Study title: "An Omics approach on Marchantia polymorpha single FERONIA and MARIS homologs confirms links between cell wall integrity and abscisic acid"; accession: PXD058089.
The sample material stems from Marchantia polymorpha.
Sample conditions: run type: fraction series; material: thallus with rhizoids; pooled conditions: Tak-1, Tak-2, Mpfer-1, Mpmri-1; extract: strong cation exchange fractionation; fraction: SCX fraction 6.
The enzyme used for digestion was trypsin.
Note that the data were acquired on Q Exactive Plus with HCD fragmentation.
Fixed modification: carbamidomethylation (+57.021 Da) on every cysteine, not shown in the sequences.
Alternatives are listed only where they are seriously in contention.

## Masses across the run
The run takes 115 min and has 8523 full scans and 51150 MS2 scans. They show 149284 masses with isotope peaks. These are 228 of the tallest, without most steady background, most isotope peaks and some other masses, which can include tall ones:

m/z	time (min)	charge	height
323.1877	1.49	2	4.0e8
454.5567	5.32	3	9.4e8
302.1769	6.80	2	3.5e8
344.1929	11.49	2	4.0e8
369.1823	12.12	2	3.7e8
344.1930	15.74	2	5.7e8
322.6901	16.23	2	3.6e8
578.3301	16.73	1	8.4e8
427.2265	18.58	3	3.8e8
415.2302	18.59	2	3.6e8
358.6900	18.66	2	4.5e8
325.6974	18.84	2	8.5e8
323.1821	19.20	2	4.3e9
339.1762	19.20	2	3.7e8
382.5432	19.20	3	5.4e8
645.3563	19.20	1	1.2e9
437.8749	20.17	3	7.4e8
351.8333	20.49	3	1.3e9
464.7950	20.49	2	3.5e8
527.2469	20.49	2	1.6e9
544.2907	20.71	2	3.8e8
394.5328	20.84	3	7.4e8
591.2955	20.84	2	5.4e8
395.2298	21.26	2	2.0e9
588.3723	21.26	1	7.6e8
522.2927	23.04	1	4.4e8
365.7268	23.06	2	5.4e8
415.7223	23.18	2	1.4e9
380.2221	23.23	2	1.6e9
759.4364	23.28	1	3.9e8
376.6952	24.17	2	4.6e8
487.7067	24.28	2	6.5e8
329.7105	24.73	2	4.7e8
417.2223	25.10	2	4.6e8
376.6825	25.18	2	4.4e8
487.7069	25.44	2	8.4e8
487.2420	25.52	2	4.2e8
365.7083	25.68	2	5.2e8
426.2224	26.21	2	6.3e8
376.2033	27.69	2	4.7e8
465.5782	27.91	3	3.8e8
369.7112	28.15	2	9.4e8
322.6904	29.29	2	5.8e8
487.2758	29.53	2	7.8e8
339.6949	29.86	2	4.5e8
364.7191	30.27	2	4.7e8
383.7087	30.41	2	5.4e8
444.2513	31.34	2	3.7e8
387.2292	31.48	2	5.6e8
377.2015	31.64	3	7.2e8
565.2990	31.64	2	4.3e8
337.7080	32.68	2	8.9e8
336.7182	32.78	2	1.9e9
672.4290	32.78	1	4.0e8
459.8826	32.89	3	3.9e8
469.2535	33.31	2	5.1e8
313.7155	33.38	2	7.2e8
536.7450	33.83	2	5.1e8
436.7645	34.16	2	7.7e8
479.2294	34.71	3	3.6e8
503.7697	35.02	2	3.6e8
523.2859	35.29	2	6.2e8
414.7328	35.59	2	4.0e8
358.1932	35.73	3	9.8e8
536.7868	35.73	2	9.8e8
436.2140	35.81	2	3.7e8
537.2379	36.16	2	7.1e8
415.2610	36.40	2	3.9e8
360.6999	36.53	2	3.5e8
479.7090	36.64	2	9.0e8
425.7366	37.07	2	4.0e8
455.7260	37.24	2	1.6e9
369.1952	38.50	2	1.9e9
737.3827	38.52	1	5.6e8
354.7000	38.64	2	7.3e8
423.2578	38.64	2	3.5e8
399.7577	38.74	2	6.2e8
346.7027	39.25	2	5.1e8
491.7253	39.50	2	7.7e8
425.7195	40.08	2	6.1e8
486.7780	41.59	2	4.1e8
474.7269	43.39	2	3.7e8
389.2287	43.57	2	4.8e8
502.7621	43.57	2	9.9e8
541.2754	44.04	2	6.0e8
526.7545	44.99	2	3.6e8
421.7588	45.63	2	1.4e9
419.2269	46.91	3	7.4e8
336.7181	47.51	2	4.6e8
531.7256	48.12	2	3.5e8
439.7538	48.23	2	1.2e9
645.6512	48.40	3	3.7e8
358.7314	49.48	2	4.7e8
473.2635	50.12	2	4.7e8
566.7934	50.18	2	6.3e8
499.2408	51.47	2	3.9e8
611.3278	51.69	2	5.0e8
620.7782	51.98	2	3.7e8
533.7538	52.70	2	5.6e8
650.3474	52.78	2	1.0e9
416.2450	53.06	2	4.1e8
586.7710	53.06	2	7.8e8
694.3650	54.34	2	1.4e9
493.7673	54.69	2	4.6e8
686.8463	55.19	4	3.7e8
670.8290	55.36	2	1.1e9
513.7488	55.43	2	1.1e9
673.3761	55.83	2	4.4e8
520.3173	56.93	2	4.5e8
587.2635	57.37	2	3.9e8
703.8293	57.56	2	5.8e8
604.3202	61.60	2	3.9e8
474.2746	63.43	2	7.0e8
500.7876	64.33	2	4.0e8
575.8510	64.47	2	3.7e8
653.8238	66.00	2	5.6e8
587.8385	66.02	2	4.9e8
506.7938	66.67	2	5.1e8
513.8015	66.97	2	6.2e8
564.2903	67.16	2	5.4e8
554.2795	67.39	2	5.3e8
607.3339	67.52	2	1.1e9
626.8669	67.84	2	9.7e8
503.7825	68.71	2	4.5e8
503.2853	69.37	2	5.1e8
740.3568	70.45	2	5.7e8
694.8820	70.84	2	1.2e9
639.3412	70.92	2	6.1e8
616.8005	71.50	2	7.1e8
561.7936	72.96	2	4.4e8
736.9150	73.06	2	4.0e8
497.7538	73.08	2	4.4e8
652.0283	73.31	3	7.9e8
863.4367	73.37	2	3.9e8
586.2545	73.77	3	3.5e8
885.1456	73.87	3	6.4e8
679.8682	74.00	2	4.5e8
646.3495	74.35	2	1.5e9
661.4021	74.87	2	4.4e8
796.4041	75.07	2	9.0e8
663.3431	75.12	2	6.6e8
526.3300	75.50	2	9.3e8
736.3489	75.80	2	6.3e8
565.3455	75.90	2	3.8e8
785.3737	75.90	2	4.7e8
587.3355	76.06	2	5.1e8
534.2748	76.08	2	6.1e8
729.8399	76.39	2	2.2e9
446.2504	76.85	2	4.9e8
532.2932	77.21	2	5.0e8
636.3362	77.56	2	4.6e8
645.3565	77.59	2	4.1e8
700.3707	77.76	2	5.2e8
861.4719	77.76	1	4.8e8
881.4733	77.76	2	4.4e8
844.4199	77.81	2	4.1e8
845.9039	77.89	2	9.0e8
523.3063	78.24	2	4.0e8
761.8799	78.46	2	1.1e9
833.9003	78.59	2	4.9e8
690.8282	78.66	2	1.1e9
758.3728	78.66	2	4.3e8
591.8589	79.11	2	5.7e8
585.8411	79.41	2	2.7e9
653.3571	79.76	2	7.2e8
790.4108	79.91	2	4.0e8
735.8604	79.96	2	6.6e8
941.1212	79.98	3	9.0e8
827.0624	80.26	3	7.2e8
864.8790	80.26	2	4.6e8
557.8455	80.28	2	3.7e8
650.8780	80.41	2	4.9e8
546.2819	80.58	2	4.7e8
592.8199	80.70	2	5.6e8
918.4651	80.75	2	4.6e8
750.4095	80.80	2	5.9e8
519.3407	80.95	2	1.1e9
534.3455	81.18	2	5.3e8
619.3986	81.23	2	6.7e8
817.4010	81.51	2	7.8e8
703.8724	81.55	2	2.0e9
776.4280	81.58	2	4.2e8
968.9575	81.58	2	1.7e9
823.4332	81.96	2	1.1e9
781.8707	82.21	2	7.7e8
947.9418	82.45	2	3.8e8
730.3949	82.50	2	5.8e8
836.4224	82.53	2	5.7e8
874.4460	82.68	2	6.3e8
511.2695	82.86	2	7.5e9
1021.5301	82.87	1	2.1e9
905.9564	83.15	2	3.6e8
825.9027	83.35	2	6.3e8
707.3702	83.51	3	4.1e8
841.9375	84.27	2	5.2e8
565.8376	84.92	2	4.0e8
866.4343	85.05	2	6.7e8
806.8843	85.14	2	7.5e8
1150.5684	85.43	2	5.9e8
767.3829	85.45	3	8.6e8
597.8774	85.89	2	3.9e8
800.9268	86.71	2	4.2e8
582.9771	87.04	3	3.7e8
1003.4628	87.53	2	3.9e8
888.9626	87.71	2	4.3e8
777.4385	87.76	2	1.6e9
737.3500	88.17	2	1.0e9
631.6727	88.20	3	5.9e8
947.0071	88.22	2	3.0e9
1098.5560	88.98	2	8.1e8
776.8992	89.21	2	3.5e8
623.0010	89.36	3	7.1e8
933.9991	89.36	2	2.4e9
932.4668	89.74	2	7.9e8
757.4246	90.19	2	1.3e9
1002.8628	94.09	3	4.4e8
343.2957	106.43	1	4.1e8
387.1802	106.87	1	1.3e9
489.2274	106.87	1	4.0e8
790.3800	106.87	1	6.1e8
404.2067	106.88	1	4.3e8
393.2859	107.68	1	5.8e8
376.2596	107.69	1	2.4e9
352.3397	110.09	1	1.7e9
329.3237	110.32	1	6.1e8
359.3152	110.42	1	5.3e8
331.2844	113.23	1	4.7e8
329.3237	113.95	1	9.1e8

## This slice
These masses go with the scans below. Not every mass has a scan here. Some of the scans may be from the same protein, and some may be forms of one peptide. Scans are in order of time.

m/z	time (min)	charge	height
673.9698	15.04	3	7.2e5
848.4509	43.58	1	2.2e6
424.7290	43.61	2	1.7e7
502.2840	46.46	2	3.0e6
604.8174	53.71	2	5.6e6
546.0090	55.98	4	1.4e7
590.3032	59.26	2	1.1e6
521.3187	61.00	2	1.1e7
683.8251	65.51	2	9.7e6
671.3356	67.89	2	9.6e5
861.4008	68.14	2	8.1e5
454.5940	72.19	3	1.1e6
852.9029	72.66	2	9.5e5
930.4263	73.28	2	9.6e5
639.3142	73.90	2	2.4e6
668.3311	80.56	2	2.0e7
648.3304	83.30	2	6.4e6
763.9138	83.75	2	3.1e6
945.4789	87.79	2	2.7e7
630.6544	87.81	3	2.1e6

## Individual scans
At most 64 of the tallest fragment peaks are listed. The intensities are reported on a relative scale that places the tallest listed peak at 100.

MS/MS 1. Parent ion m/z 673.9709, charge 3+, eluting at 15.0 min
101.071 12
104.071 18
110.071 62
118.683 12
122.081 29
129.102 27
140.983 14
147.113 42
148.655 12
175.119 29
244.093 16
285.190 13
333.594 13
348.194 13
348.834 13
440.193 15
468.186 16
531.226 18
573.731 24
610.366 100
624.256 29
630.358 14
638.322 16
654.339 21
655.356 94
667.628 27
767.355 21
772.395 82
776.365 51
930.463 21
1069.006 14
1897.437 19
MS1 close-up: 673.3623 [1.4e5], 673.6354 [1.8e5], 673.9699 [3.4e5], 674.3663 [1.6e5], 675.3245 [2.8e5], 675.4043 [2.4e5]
Explained peaks: 147.113 is y1 +K, 772.395 is y8, 930.463 is y10 +GT, 776.365 is y17++, 244.093 is b2 +DQ, 468.186 is b4 +SH, 573.731 is b12++, 624.256 is b13++ +T, 129.102 is y1-H2O, 767.355 is y17-H2O++, 667.628 is p-H2O+++, 101.071 is Q immonium, 110.071 is H immonium
Best candidate: DQSHPSAGDGHGTPANASNAK with an M+1 precursor
Match confidence: very likely
Lower-ranked matches: none in contention

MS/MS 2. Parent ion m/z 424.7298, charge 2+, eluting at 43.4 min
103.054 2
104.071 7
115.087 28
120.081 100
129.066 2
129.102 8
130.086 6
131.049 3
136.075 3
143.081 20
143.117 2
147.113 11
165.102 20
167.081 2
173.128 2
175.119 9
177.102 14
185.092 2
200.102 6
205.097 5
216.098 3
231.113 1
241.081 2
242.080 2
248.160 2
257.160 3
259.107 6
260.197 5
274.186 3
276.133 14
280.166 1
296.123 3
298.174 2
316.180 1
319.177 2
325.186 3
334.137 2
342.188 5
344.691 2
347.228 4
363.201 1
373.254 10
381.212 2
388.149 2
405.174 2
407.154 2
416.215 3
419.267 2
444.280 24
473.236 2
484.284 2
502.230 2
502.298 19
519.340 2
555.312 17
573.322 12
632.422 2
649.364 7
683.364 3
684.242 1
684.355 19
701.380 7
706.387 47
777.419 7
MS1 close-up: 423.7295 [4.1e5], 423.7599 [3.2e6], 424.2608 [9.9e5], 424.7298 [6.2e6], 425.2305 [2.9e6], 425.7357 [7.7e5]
Explained peaks: 147.113 is y1 +K, 260.197 is y2 +L, 347.228 is y3 +S, 444.280 is y4 +P, 573.322 is y5 +E, 701.380 is y6 +Q, 276.133 is b2 +FQ, 405.174 is b3 +E, 502.230 is b4 +P, 129.102 is y1-H2O, 130.086 is y1-NH3, 555.312 is y5-H2O, 683.364 is y6-H2O, 684.355 is y6-NH3, 342.188 is y6-H2O++, 259.107 is b2-NH3, 388.149 is b3-NH3, 416.215 is p-NH3++, 167.081 is int(PS-H2O), 185.092 is int(PS), 280.166 is int(PSL-H2O), 298.174 is int(PSL), 120.081 is F immonium
Best candidate: FQEPSLK
Match confidence: near certain
Lower-ranked matches: none in contention

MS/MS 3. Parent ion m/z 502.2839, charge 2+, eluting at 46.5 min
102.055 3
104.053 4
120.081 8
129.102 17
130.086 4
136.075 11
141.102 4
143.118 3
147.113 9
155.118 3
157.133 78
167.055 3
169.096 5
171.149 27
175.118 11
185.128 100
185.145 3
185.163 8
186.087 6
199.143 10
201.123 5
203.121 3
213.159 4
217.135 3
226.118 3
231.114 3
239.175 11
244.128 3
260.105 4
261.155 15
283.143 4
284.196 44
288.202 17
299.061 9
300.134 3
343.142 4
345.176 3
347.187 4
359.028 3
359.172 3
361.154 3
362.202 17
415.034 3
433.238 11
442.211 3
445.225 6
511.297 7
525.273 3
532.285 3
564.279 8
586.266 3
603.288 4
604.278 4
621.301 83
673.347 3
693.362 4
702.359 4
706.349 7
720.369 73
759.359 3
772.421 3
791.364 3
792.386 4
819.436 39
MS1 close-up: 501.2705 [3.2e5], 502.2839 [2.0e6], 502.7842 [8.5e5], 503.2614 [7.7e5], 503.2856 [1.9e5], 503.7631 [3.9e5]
Explained peaks: 147.113 is y1 +K, 261.155 is y2 +N, 362.202 is y3 +T, 433.238 is y4 +A, 564.279 is y5 +M, 621.301 is y6 +G, 720.369 is y7 +V, 819.436 is y8 +V, 185.128 is b2 +AL, 284.196 is b3 +V, 129.102 is y1-H2O, 130.086 is y1-NH3, 244.128 is y2-NH3, 345.176 is y3-NH3, 603.288 is y6-H2O, 604.278 is y6-NH3, 702.359 is y7-H2O, 157.133 is a2, 171.149 is int(VV-CO), 185.163 is int(LV-CO), 199.143 is int(VV), 213.159 is int(LV), 260.105 is int(GMA), 359.172 is int(VGMA), 361.154 is int(GMAT), 104.053 is M immonium
Best candidate: ALVVGMATNK
Match confidence: near certain
Lower-ranked matches: none in contention

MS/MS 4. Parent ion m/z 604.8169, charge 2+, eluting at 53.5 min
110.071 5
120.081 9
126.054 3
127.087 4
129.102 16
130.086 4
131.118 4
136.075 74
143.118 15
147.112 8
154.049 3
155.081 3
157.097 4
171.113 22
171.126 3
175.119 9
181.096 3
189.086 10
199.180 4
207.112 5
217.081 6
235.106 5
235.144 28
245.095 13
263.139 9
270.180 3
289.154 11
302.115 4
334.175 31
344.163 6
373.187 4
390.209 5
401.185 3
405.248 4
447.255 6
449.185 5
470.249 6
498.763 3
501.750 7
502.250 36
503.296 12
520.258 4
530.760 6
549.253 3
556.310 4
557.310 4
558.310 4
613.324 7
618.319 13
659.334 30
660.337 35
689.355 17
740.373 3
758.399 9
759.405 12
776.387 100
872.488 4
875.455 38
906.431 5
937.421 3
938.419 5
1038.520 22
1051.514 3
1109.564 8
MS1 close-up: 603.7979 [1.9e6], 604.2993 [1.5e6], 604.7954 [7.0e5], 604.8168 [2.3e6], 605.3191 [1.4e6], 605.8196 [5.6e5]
Explained peaks: 175.119 is y1 +R, 390.209 is y3 +TN, 503.296 is y4 +L, 618.319 is y5 +D, 689.355 is y6 +A, 776.387 is y7 +S, 875.455 is y8 +V, 1038.520 is y9 +Y, 1109.564 is y10 +A, 171.113 is b2 +VA, 334.175 is b3 +Y, 373.187 is y3-NH3, 143.118 is a2, 207.112 is int(AY-CO), 235.106 is int(AY), 235.144 is int(YV-CO), 263.139 is int(YV), 136.075 is Y immonium
Best candidate: VAYVSADLTNR
Match confidence: near certain
Lower-ranked matches: none in contention

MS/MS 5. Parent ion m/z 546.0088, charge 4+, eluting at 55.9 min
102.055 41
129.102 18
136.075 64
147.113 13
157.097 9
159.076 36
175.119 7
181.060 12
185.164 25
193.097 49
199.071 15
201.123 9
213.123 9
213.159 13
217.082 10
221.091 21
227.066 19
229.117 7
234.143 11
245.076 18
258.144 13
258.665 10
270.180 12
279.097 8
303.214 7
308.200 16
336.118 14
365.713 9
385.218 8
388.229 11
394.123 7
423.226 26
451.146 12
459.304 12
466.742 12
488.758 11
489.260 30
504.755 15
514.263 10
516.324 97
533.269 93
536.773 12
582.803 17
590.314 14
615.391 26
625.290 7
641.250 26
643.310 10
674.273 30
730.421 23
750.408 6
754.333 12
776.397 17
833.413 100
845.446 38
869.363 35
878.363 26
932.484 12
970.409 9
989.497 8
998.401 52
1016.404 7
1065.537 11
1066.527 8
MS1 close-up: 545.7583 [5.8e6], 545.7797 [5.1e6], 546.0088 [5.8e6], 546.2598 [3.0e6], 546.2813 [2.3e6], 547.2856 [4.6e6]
Explained peaks: none
Best candidate: not identified

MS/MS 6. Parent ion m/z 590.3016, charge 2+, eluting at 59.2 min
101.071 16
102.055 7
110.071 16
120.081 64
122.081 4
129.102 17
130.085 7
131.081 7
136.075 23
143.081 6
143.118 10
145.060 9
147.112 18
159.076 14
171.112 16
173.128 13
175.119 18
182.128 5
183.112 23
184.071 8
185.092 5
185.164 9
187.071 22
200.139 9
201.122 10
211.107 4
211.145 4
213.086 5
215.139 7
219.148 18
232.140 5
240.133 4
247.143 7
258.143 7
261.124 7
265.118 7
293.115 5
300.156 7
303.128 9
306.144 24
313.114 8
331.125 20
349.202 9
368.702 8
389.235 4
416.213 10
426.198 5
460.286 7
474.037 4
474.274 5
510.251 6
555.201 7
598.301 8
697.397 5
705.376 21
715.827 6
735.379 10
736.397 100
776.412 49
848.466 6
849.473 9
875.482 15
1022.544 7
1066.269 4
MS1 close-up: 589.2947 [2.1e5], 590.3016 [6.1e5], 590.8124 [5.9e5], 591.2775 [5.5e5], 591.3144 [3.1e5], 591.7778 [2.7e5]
Explained peaks: none
Best candidate: not identified

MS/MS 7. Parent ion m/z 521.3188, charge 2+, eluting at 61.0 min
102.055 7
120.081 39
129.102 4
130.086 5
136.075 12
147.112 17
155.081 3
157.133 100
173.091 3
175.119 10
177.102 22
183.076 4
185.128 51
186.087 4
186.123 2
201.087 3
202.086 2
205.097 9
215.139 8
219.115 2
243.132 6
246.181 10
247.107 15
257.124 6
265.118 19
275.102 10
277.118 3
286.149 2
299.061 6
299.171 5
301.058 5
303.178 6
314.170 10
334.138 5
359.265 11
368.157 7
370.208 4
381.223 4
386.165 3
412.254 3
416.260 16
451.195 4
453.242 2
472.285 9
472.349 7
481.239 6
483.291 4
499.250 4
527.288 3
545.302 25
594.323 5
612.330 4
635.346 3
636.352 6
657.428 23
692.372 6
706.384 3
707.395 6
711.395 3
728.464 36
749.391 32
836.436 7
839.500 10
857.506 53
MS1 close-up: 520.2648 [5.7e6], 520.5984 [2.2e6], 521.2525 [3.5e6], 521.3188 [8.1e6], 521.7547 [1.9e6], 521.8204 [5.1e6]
Explained peaks: 147.112 is y1 +K, 246.181 is y2 +V, 359.265 is y3 +L, 472.349 is y4 +I, 657.428 is y6 +GQ, 728.464 is y7 +A, 857.506 is y8 +E, 185.128 is b2 +AL, 314.170 is b3 +E, 129.102 is y1-H2O, 130.086 is y1-NH3, 839.500 is y8-H2O, 157.133 is a2, 173.091 is int(EA-CO), 183.076 is int(EA-H2O), 186.087 is int(GQ), 201.087 is int(EA), 215.139 is int(LE-CO), 243.132 is int(LE), 257.124 is int(AGQ), 299.171 is int(GQI), 370.208 is int(AGQI), 386.165 is int(EAGQ), 412.254 is int(GQIL), 102.055 is E immonium
Best candidate: ALEAGQILVK
Match confidence: near certain
Lower-ranked matches: none in contention
Likely co-fragmented peptide: EYGFELQR (2+, m/z 521.25): 175.119 is y1, 303.178 is y2, 416.260 is y3, 545.302 is y4, 692.372 is y5, 749.391 is y6

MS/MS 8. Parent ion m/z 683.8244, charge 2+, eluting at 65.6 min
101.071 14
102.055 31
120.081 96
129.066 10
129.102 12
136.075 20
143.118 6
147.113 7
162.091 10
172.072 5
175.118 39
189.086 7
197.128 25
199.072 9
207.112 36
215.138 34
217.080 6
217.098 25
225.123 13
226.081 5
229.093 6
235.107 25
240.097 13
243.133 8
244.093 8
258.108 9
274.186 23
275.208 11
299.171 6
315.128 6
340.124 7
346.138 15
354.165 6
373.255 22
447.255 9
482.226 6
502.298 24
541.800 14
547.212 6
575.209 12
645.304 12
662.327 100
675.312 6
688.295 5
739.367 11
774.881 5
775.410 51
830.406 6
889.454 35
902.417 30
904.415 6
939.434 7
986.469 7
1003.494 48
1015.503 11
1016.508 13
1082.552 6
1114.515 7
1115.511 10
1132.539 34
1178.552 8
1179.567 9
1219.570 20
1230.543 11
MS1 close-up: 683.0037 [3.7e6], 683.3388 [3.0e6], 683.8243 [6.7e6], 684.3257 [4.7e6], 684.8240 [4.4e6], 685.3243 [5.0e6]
Explained peaks: 175.118 is y1 +R, 274.186 is y2 +V, 373.255 is y3 +V, 502.298 is y4 +E, 662.327 is y5 +C, 775.410 is y6 +L, 889.454 is y7 +N, 1003.494 is y8 +N, 1132.539 is y9 +E, 1219.570 is y10 +S, 235.107 is b2 +FS, 645.304 is y5-NH3, 986.469 is y8-NH3, 1115.511 is y9-NH3, 217.098 is b2-H2O, 346.138 is b3-H2O, 575.209 is b5-NH3, 688.295 is b6-NH3, 207.112 is a2, 675.312 is p-NH3++, 189.086 is int(SE-CO), 199.072 is int(SE-H2O), 217.080 is int(SE), 226.081 is int(EN-H2O), 229.093 is int(NN), 244.093 is int(EN), 102.055 is E immonium, 120.081 is F immonium
Best candidate: FSENNLCEVVR
Match confidence: near certain
Lower-ranked matches: none in contention

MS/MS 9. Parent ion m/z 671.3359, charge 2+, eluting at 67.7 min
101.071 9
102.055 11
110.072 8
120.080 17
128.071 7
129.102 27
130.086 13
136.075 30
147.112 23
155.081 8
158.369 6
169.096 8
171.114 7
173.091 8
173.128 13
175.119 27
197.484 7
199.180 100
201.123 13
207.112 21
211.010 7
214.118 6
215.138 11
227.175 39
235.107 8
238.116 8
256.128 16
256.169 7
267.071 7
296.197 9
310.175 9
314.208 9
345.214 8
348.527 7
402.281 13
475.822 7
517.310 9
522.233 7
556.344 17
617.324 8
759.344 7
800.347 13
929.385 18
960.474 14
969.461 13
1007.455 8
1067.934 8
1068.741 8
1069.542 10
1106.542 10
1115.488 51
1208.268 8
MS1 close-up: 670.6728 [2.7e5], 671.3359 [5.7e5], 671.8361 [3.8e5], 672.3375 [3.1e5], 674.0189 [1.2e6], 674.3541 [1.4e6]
Explained peaks: 147.112 is y1 +K, 310.175 is y2 +Y, 800.347 is y6, 929.385 is y7 +E, 1115.488 is y9 +SV, 227.175 is b2 +LL, 314.208 is b3 +S, 129.102 is y1-H2O, 130.086 is y1-NH3, 296.197 is b3-H2O, 199.180 is a2, 173.128 is int(LS-CO), 201.123 is int(LS), 102.055 is E immonium, 136.075 is Y immonium
Best candidate: LLSVETEEMYK
Match confidence: near certain
Lower-ranked matches: none in contention

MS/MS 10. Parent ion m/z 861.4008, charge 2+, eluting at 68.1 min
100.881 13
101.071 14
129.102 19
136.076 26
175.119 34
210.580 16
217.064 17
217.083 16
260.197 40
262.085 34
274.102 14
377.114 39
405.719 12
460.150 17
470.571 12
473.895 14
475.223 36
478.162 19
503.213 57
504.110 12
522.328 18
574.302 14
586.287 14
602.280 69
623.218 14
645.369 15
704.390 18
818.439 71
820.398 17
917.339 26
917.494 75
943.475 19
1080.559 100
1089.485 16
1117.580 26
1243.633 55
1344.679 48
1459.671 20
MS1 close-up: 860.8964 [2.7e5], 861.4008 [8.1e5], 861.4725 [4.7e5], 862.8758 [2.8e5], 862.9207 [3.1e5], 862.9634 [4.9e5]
Explained peaks: 175.119 is y1 +R, 704.390 is y6, 818.439 is y7 +N, 917.494 is y8 +V, 1080.559 is y9 +Y, 1243.633 is y10 +Y, 1344.679 is y11 +T, 262.085 is b2 +M[Oxidation]N, 377.114 is b3 +D, 478.162 is b4 +T, 460.150 is b4-H2O, 623.218 is b5-H2O, 217.083 is int(DT), 136.076 is Y immonium
Best candidate: M[Oxidation]NDTYYVNSETVLR with an M+1 precursor
Match confidence: near certain
Lower-ranked matches: none in contention

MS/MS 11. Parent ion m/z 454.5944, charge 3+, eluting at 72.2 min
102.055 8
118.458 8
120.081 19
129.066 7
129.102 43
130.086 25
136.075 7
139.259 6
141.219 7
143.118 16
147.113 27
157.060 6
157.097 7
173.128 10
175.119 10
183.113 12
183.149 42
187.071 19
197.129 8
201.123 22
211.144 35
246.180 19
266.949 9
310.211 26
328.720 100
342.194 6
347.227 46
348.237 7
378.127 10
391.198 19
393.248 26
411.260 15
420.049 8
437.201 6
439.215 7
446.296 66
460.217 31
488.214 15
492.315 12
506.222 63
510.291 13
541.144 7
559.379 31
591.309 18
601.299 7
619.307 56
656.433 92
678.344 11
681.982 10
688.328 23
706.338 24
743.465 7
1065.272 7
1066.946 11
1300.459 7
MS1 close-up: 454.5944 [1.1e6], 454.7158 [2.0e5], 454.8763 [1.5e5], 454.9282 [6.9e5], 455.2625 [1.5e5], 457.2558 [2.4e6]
Explained peaks: 147.113 is y1 +K, 246.180 is y2 +V, 347.227 is y3 +T, 446.296 is y4 +V, 559.379 is y5 +I, 656.433 is y6 +P, 328.720 is y6++, 743.465 is y7 +S, 391.198 is b3 +KFD, 506.222 is b4 +D, 619.307 is b5 +L, 706.338 is b6 +S, 129.102 is y1-H2O, 130.086 is y1-NH3, 488.214 is b4-H2O, 601.299 is b5-H2O, 688.328 is b6-H2O, 591.309 is a5, 678.344 is a6, 173.128 is int(LS-CO), 183.113 is int(LS-H2O), 183.149 is int(PI-CO), 201.123 is int(LS), 211.144 is int(PI), 310.211 is int(PIV), 378.127 is int(FDD), 411.260 is int(LSPI), 120.081 is F immonium
Best candidate: KFDDLSPIVTVK
Match confidence: near certain
Lower-ranked matches: none in contention

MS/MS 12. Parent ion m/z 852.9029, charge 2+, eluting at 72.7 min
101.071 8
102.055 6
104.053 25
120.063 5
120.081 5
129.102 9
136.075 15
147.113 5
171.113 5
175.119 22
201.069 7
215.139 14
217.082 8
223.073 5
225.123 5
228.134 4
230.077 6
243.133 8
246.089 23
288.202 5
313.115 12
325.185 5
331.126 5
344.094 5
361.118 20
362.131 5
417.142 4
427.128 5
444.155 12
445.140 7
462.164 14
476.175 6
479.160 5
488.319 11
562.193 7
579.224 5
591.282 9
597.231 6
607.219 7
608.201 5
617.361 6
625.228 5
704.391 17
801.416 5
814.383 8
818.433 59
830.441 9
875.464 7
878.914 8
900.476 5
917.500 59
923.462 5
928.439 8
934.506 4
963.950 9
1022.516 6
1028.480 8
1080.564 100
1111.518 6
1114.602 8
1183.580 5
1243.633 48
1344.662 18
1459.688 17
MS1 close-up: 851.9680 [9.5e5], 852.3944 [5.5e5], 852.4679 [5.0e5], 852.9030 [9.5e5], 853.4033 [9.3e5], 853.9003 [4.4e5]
Explained peaks: 175.119 is y1 +R, 288.202 is y2 +L, 488.319 is y4 +TV, 617.361 is y5 +E, 704.391 is y6 +S, 818.433 is y7 +N, 917.500 is y8 +V, 1080.564 is y9 +Y, 1243.633 is y10 +Y, 1344.662 is y11 +T, 1459.688 is y12 +D, 246.089 is b2 +MN, 361.118 is b3 +D, 462.164 is b4 +T, 625.228 is b5 +Y, 801.416 is y7-NH3, 900.476 is y8-NH3, 344.094 is b3-NH3, 444.155 is b4-H2O, 445.140 is b4-NH3, 607.219 is b5-H2O, 608.201 is b5-NH3, 597.231 is a5, 217.082 is int(DT), 230.077 is int(ND), 313.115 is int(NDT-H2O), 331.126 is int(NDT), 102.055 is E immonium, 104.053 is M immonium, 136.075 is Y immonium
Best candidate: MNDTYYVNSETVLR
Match confidence: near certain
Lower-ranked matches: none in contention

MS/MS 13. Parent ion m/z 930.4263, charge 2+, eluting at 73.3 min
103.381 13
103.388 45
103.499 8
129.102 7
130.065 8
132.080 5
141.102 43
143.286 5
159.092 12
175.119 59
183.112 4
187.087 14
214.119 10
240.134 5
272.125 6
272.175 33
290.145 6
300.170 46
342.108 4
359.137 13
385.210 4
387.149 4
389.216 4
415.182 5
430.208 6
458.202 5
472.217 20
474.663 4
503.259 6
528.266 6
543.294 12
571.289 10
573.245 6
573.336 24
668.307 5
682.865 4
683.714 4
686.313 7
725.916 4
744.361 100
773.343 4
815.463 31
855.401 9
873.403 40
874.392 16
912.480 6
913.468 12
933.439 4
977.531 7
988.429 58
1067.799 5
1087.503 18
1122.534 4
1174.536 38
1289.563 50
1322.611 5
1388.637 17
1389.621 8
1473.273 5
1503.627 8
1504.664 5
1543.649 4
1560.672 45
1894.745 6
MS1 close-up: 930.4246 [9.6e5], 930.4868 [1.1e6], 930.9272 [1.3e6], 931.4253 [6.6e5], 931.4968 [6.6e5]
Explained peaks: 175.119 is y1 +R, 290.145 is y2 +D, 389.216 is y3 +V, 503.259 is y4 +N, 744.361 is y7 +PGS, 873.403 is y8 +E, 988.429 is y9 +D, 1087.503 is y10 +V, 1174.536 is y11 +S, 1289.563 is y12 +D, 1388.637 is y13 +V, 1560.672 is y15 +GD, 300.170 is b2 +LW, 472.217 is b4 +GD, 571.289 is b5 +V, 686.313 is b6 +D, 773.343 is b7 +S, 855.401 is y8-H2O, 1543.649 is y15-NH3, 668.307 is b6-H2O, 272.175 is a2, 543.294 is a5, 214.119 is int(NV), 272.125 is int(GDV), 359.137 is int(WGD), 387.149 is int(GDVD), 458.202 is int(WGDV), 159.092 is W immonium
Best candidate: LWGDVDSVDEPGSNVDR
Match confidence: near certain
Lower-ranked matches: none in contention

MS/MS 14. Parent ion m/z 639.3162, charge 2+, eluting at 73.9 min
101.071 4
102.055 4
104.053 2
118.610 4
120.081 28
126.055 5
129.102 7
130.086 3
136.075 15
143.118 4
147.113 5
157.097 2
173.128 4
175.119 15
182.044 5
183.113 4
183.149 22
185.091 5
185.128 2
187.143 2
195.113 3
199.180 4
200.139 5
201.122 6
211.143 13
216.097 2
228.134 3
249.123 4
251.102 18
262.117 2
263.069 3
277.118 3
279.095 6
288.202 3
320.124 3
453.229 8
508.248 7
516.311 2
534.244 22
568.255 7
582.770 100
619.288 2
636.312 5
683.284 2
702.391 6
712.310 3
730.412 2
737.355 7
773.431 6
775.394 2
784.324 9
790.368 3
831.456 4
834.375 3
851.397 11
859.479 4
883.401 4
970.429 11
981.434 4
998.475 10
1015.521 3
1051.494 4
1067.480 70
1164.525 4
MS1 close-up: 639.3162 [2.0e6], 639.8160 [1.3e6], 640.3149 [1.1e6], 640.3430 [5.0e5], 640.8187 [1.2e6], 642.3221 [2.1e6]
Explained peaks: 175.119 is y1 +R, 453.229 is y3 +MF, 568.255 is y4 +D, 683.284 is y5 +D, 784.324 is y6 +T, 883.401 is y7 +V, 970.429 is y8 +S, 1067.480 is y9 +P, 534.244 is y9++, 1164.525 is y10 +P, 582.770 is y10++, 211.143 is b2 +IP, 183.149 is a2, 157.097 is int(PS-CO), 173.128 is int(VT-CO), 183.113 is int(VT-H2O), 185.091 is int(PS), 195.113 is int(PP), 201.122 is int(VT), 104.053 is M immonium, 120.081 is F immonium
Best candidate: IPPSVTDDMFR
Match confidence: near certain
Lower-ranked matches: none in contention

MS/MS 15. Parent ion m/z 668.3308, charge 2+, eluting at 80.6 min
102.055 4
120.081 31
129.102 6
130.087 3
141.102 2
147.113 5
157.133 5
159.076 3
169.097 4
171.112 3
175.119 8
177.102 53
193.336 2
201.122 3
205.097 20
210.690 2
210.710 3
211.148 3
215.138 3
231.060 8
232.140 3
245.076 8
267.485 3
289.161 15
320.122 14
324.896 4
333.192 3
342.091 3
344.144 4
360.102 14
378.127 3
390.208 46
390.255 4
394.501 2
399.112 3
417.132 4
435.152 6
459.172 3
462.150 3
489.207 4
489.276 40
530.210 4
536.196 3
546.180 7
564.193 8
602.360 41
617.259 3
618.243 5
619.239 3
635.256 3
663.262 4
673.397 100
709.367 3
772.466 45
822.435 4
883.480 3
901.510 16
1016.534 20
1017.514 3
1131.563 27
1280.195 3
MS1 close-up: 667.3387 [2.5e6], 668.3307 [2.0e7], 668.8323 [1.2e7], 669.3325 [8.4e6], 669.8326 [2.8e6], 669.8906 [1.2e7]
Explained peaks: 175.119 is y1 +R, 232.140 is y2 +G, 289.161 is y3 +G, 390.208 is y4 +T, 489.276 is y5 +V, 602.360 is y6 +L, 673.397 is y7 +A, 772.466 is y8 +V, 901.510 is y9 +E, 1016.534 is y10 +D, 1131.563 is y11 +D, 205.097 is b2 +GF, 320.122 is b3 +D, 435.152 is b4 +D, 564.193 is b5 +E, 663.262 is b6 +V, 546.180 is b5-H2O, 177.102 is a2, 536.196 is a5, 159.076 is int(TG), 171.112 is int(VA), 201.122 is int(VT), 231.060 is int(DD), 245.076 is int(DE), 342.091 is int(DDE-H2O), 344.144 is int(DEV), 360.102 is int(DDE), 378.127 is int(FDD), 459.172 is int(DDEV), 102.055 is E immonium, 120.081 is F immonium
Best candidate: GFDDEVALVTGGR
Match confidence: near certain
Lower-ranked matches: none in contention

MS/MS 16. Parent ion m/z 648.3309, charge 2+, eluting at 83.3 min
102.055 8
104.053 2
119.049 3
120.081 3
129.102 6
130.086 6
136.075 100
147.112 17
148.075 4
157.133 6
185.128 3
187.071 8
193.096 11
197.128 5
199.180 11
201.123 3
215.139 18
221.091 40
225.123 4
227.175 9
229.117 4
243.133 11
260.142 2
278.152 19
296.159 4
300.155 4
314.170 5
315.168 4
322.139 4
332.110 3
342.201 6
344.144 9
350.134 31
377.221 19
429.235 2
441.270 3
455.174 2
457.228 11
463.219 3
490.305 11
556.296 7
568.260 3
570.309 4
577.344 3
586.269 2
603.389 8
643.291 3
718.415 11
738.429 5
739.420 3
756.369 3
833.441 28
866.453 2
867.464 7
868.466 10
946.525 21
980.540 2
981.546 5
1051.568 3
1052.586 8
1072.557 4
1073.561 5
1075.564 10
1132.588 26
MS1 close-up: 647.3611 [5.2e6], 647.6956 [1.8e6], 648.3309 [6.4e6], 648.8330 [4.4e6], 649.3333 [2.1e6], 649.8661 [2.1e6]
Explained peaks: 147.112 is y1 +K, 278.152 is y2 +M, 377.221 is y3 +V, 490.305 is y4 +I, 603.389 is y5 +I, 718.415 is y6 +D, 833.441 is y7 +D, 946.525 is y8 +L, 1075.564 is y9 +E, 1132.588 is y10 +G, 221.091 is b2 +YG, 350.134 is b3 +E, 463.219 is b4 +L, 129.102 is y1-H2O, 130.086 is y1-NH3, 260.142 is y2-H2O, 193.096 is a2, 322.139 is a3, 187.071 is int(GE), 199.180 is int(II-CO), 201.123 is int(LD-CO), 215.139 is int(EL-CO), 225.123 is int(EL-H2O), 227.175 is int(II), 229.117 is int(LD), 243.133 is int(EL), 300.155 is int(GEL), 342.201 is int(DII), 344.144 is int(LDD), 441.270 is int(DIIV), 457.228 is int(LDDI), 102.055 is E immonium, 104.053 is M immonium, 136.075 is Y immonium
Best candidate: YGELDDIIVMK
Match confidence: near certain
Lower-ranked matches: none in contention

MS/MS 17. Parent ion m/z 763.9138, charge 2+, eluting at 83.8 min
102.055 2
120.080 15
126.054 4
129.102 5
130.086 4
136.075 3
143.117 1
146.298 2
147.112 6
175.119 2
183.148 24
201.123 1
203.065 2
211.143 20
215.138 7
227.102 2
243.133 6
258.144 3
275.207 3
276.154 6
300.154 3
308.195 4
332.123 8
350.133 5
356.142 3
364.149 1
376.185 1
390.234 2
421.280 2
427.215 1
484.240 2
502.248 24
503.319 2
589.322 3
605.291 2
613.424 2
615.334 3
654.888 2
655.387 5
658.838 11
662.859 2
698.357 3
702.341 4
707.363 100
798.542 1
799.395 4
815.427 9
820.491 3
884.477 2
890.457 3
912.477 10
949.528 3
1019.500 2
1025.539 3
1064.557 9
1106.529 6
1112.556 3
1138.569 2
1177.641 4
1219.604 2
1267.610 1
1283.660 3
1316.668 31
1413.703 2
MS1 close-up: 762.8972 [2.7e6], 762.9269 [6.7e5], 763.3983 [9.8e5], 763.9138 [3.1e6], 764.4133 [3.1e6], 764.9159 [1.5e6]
Explained peaks: 147.112 is y1 +K, 276.154 is y2 +E, 502.248 is y4 +PE, 615.334 is y5 +I, 890.457 is y7 +FQ, 1019.500 is y8 +E, 1106.529 is y9 +S, 1219.604 is y10 +L, 1316.668 is y11 +P, 658.838 is y11++, 707.363 is y12++ +P, 211.143 is b2 +IP, 308.195 is b3 +P, 421.280 is b4 +L, 912.477 is b8, 129.102 is y1-H2O, 130.086 is y1-NH3, 258.144 is y2-H2O, 484.240 is y4-H2O, 698.357 is y12-H2O++, 183.148 is a2, 884.477 is a8, 201.123 is int(LS), 227.102 is int(PE), 356.142 is int(PEE), 364.149 is int(SEF), 427.215 is int(PLSE), 702.341 is int(PLSEFQ), 102.055 is E immonium, 120.080 is F immonium
Best candidate: IPPLSEFQIPEEK
Match confidence: very likely
Lower-ranked matches: none in contention
Likely co-fragmented peptide: DSFLDEGFILDKK (2+, m/z 763.89): 203.065 is b2, 275.207 is y2, 350.133 is b3, 390.234 is y3, 503.319 is y4, 820.491 is y7, 949.528 is y8, 1064.557 is y9, 1177.641 is y10

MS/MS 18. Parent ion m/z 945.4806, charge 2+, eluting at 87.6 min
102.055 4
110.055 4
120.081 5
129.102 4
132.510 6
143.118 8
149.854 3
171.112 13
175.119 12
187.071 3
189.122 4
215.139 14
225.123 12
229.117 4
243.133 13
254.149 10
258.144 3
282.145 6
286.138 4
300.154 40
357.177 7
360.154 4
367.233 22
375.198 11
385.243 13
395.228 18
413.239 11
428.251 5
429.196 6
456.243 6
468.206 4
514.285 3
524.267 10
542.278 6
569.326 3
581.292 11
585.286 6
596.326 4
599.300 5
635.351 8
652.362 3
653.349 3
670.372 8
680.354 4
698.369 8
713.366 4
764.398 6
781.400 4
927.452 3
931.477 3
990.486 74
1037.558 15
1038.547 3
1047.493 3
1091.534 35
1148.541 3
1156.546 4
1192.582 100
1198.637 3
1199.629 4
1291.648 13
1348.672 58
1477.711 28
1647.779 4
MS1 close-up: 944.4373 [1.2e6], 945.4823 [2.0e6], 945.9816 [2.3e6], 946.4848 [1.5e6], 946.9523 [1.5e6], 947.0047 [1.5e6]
Explained peaks: 175.119 is y1 +R, 375.198 is y3 +AE, 635.351 is y5 +FI, 764.398 is y6 +E, 990.486 is y8 +PE, 1091.534 is y9 +T, 1192.582 is y10 +T, 1291.648 is y11 +V, 1348.672 is y12 +G, 1477.711 is y13 +E, 243.133 is b2 +EL, 300.154 is b3 +G, 413.239 is b4 +L, 542.278 is b5 +E, 599.300 is b6 +G, 698.369 is b7 +V, 225.123 is b2-H2O, 282.145 is b3-H2O, 395.228 is b4-H2O, 524.267 is b5-H2O, 581.292 is b6-H2O, 680.354 is b7-H2O, 781.400 is b8-H2O, 102.055 is a1, 215.139 is a2, 385.243 is a4, 514.285 is a5, 670.372 is a7, 143.118 is int(LG-CO), 171.112 is int(LG), 187.071 is int(EG), 258.144 is int(GVT), 286.138 is int(EGV), 357.177 is int(GLEG), 429.196 is int(TTPE), 120.081 is F immonium
Best candidate: ELGLEGVTTPEEFIAER
Match confidence: near certain
Lower-ranked matches: none in contention

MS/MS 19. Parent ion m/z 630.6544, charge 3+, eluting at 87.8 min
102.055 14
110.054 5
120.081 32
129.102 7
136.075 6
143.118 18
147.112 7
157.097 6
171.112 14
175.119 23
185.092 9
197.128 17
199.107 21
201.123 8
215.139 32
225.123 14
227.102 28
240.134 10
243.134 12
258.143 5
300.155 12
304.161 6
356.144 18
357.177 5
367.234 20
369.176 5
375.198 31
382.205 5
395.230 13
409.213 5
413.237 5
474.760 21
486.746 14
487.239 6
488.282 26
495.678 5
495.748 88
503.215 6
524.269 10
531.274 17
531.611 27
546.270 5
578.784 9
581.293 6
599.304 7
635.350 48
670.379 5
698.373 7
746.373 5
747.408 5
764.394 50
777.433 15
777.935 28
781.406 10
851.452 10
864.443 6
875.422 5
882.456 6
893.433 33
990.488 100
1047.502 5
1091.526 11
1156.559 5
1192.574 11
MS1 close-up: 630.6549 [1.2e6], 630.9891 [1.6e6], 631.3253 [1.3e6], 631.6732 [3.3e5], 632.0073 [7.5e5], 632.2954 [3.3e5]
Same neutral mass as scan 18, in a different charge state and at about the same time. Recurring here: that scan's b7, y1, y3, y5, y6, y8, y9 and y10.
Explained peaks: 175.119 is y1 +R, 304.161 is y2 +E, 375.198 is y3 +A, 488.282 is y4 +I, 635.350 is y5 +F, 764.394 is y6 +E, 893.433 is y7 +E, 990.488 is y8 +P, 495.748 is y8++, 1091.526 is y9 +T, 546.270 is y9++, 1192.574 is y10 +T, 243.134 is b2 +EL, 300.155 is b3 +G, 413.237 is b4 +L, 599.304 is b6 +EG, 698.373 is b7 +V, 746.373 is y6-H2O, 875.422 is y7-H2O, 486.746 is y8-H2O++, 487.239 is y8-NH3++, 225.123 is b2-H2O, 395.230 is b4-H2O, 524.269 is b5-H2O, 581.293 is b6-H2O, 781.406 is b8-H2O, 882.456 is b9-H2O, 102.055 is a1, 215.139 is a2, 670.379 is a7, 129.102 is int(GV-CO), 143.118 is int(LG-CO), 157.097 is int(GV), 171.112 is int(LG), 199.107 is int(TP), 201.123 is int(VT), 227.102 is int(PE), 240.134 is int(GVT-H2O), 258.143 is int(GVT), 356.144 is int(PEE), 357.177 is int(GLEG), 503.215 is int(PEEF), 120.081 is F immonium
Best candidate: ELGLEGVTTPEEFIAER
Match confidence: near certain
Lower-ranked matches: none in contention

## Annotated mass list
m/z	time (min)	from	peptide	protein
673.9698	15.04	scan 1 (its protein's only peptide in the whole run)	DQSHPSAGDGHGTPANASNAK with an M+1 precursor	Uncharacterized protein (A0A176WGB8) (rests on one peptide)
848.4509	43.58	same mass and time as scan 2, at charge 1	FQEPSLK	glycerol-1-phosphatase (A0A176W5C1)
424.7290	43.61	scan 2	FQEPSLK	glycerol-1-phosphatase (A0A176W5C1)
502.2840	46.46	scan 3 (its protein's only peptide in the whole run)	ALVVGMATNK	Ubiquitin thioesterase OTU (A0A176WF90) (rests on one peptide)
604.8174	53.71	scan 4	VAYVSADLTNR	Reticulon-like protein (A0A176VCV6)
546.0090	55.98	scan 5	not assigned	-
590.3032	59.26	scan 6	not assigned	-
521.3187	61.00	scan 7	ALEAGQILVK	glycerol-1-phosphatase (A0A176W5C1)
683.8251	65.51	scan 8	FSENNLCEVVR	phenylalanine--tRNA ligase (A0A176VW54)
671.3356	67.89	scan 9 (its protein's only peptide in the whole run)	LLSVETEEMYK	Large ribosomal subunit protein uL30m (A0AAF6BKG8) (rests on one peptide)
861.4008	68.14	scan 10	M[Oxidation]NDTYYVNSETVLR with an M+1 precursor	phenylalanine--tRNA ligase (A0A176VW54)
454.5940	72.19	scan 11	KFDDLSPIVTVK	phenylalanine--tRNA ligase (A0A176VW54)
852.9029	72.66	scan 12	MNDTYYVNSETVLR	phenylalanine--tRNA ligase (A0A176VW54)
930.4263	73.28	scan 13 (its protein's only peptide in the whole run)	LWGDVDSVDEPGSNVDR	Nuclear pore complex protein Nup85 (A0AAF6AP24) (rests on one peptide)
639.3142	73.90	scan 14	IPPSVTDDMFR	RRM domain-containing protein (A0A2R6W464)
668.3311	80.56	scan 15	GFDDEVALVTGGR	Reticulon-like protein (A0A176VCV6)
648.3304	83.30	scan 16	YGELDDIIVMK	RRM domain-containing protein (A0A2R6W464)
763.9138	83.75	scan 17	IPPLSEFQIPEEK	Reticulon-like protein (A0A176VCV6)
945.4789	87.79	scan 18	ELGLEGVTTPEEFIAER	glycerol-1-phosphatase (A0A176W5C1)
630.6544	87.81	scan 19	ELGLEGVTTPEEFIAER	glycerol-1-phosphatase (A0A176W5C1)

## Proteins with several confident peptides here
- Scans 2, 7, 18 and 19: 3 peptides of glycerol-1-phosphatase (AXG93_4492s1150, A0A176W5C1). These scans cover residues 56-82 and 166-172 of its 234 residues.
- Scans 4, 15 and 17: 3 peptides of Reticulon-like protein (AXG93_2727s1290, A0A176VCV6). These scans cover residues 2-14, 62-72 and 451-463 of its 569 residues.
- Scans 8, 10, 11 and 12: 3 peptides of phenylalanine--tRNA ligase (AXG93_4102s1080, A0A176VW54). These scans cover residues 148-159, 176-189 and 384-394 of its 504 residues.
- Scans 14 and 16: 2 peptides of RRM domain-containing protein (MARPO_0158s0019, A0A2R6W464). These scans cover residues 29-39 and 101-111 of its 435 residues.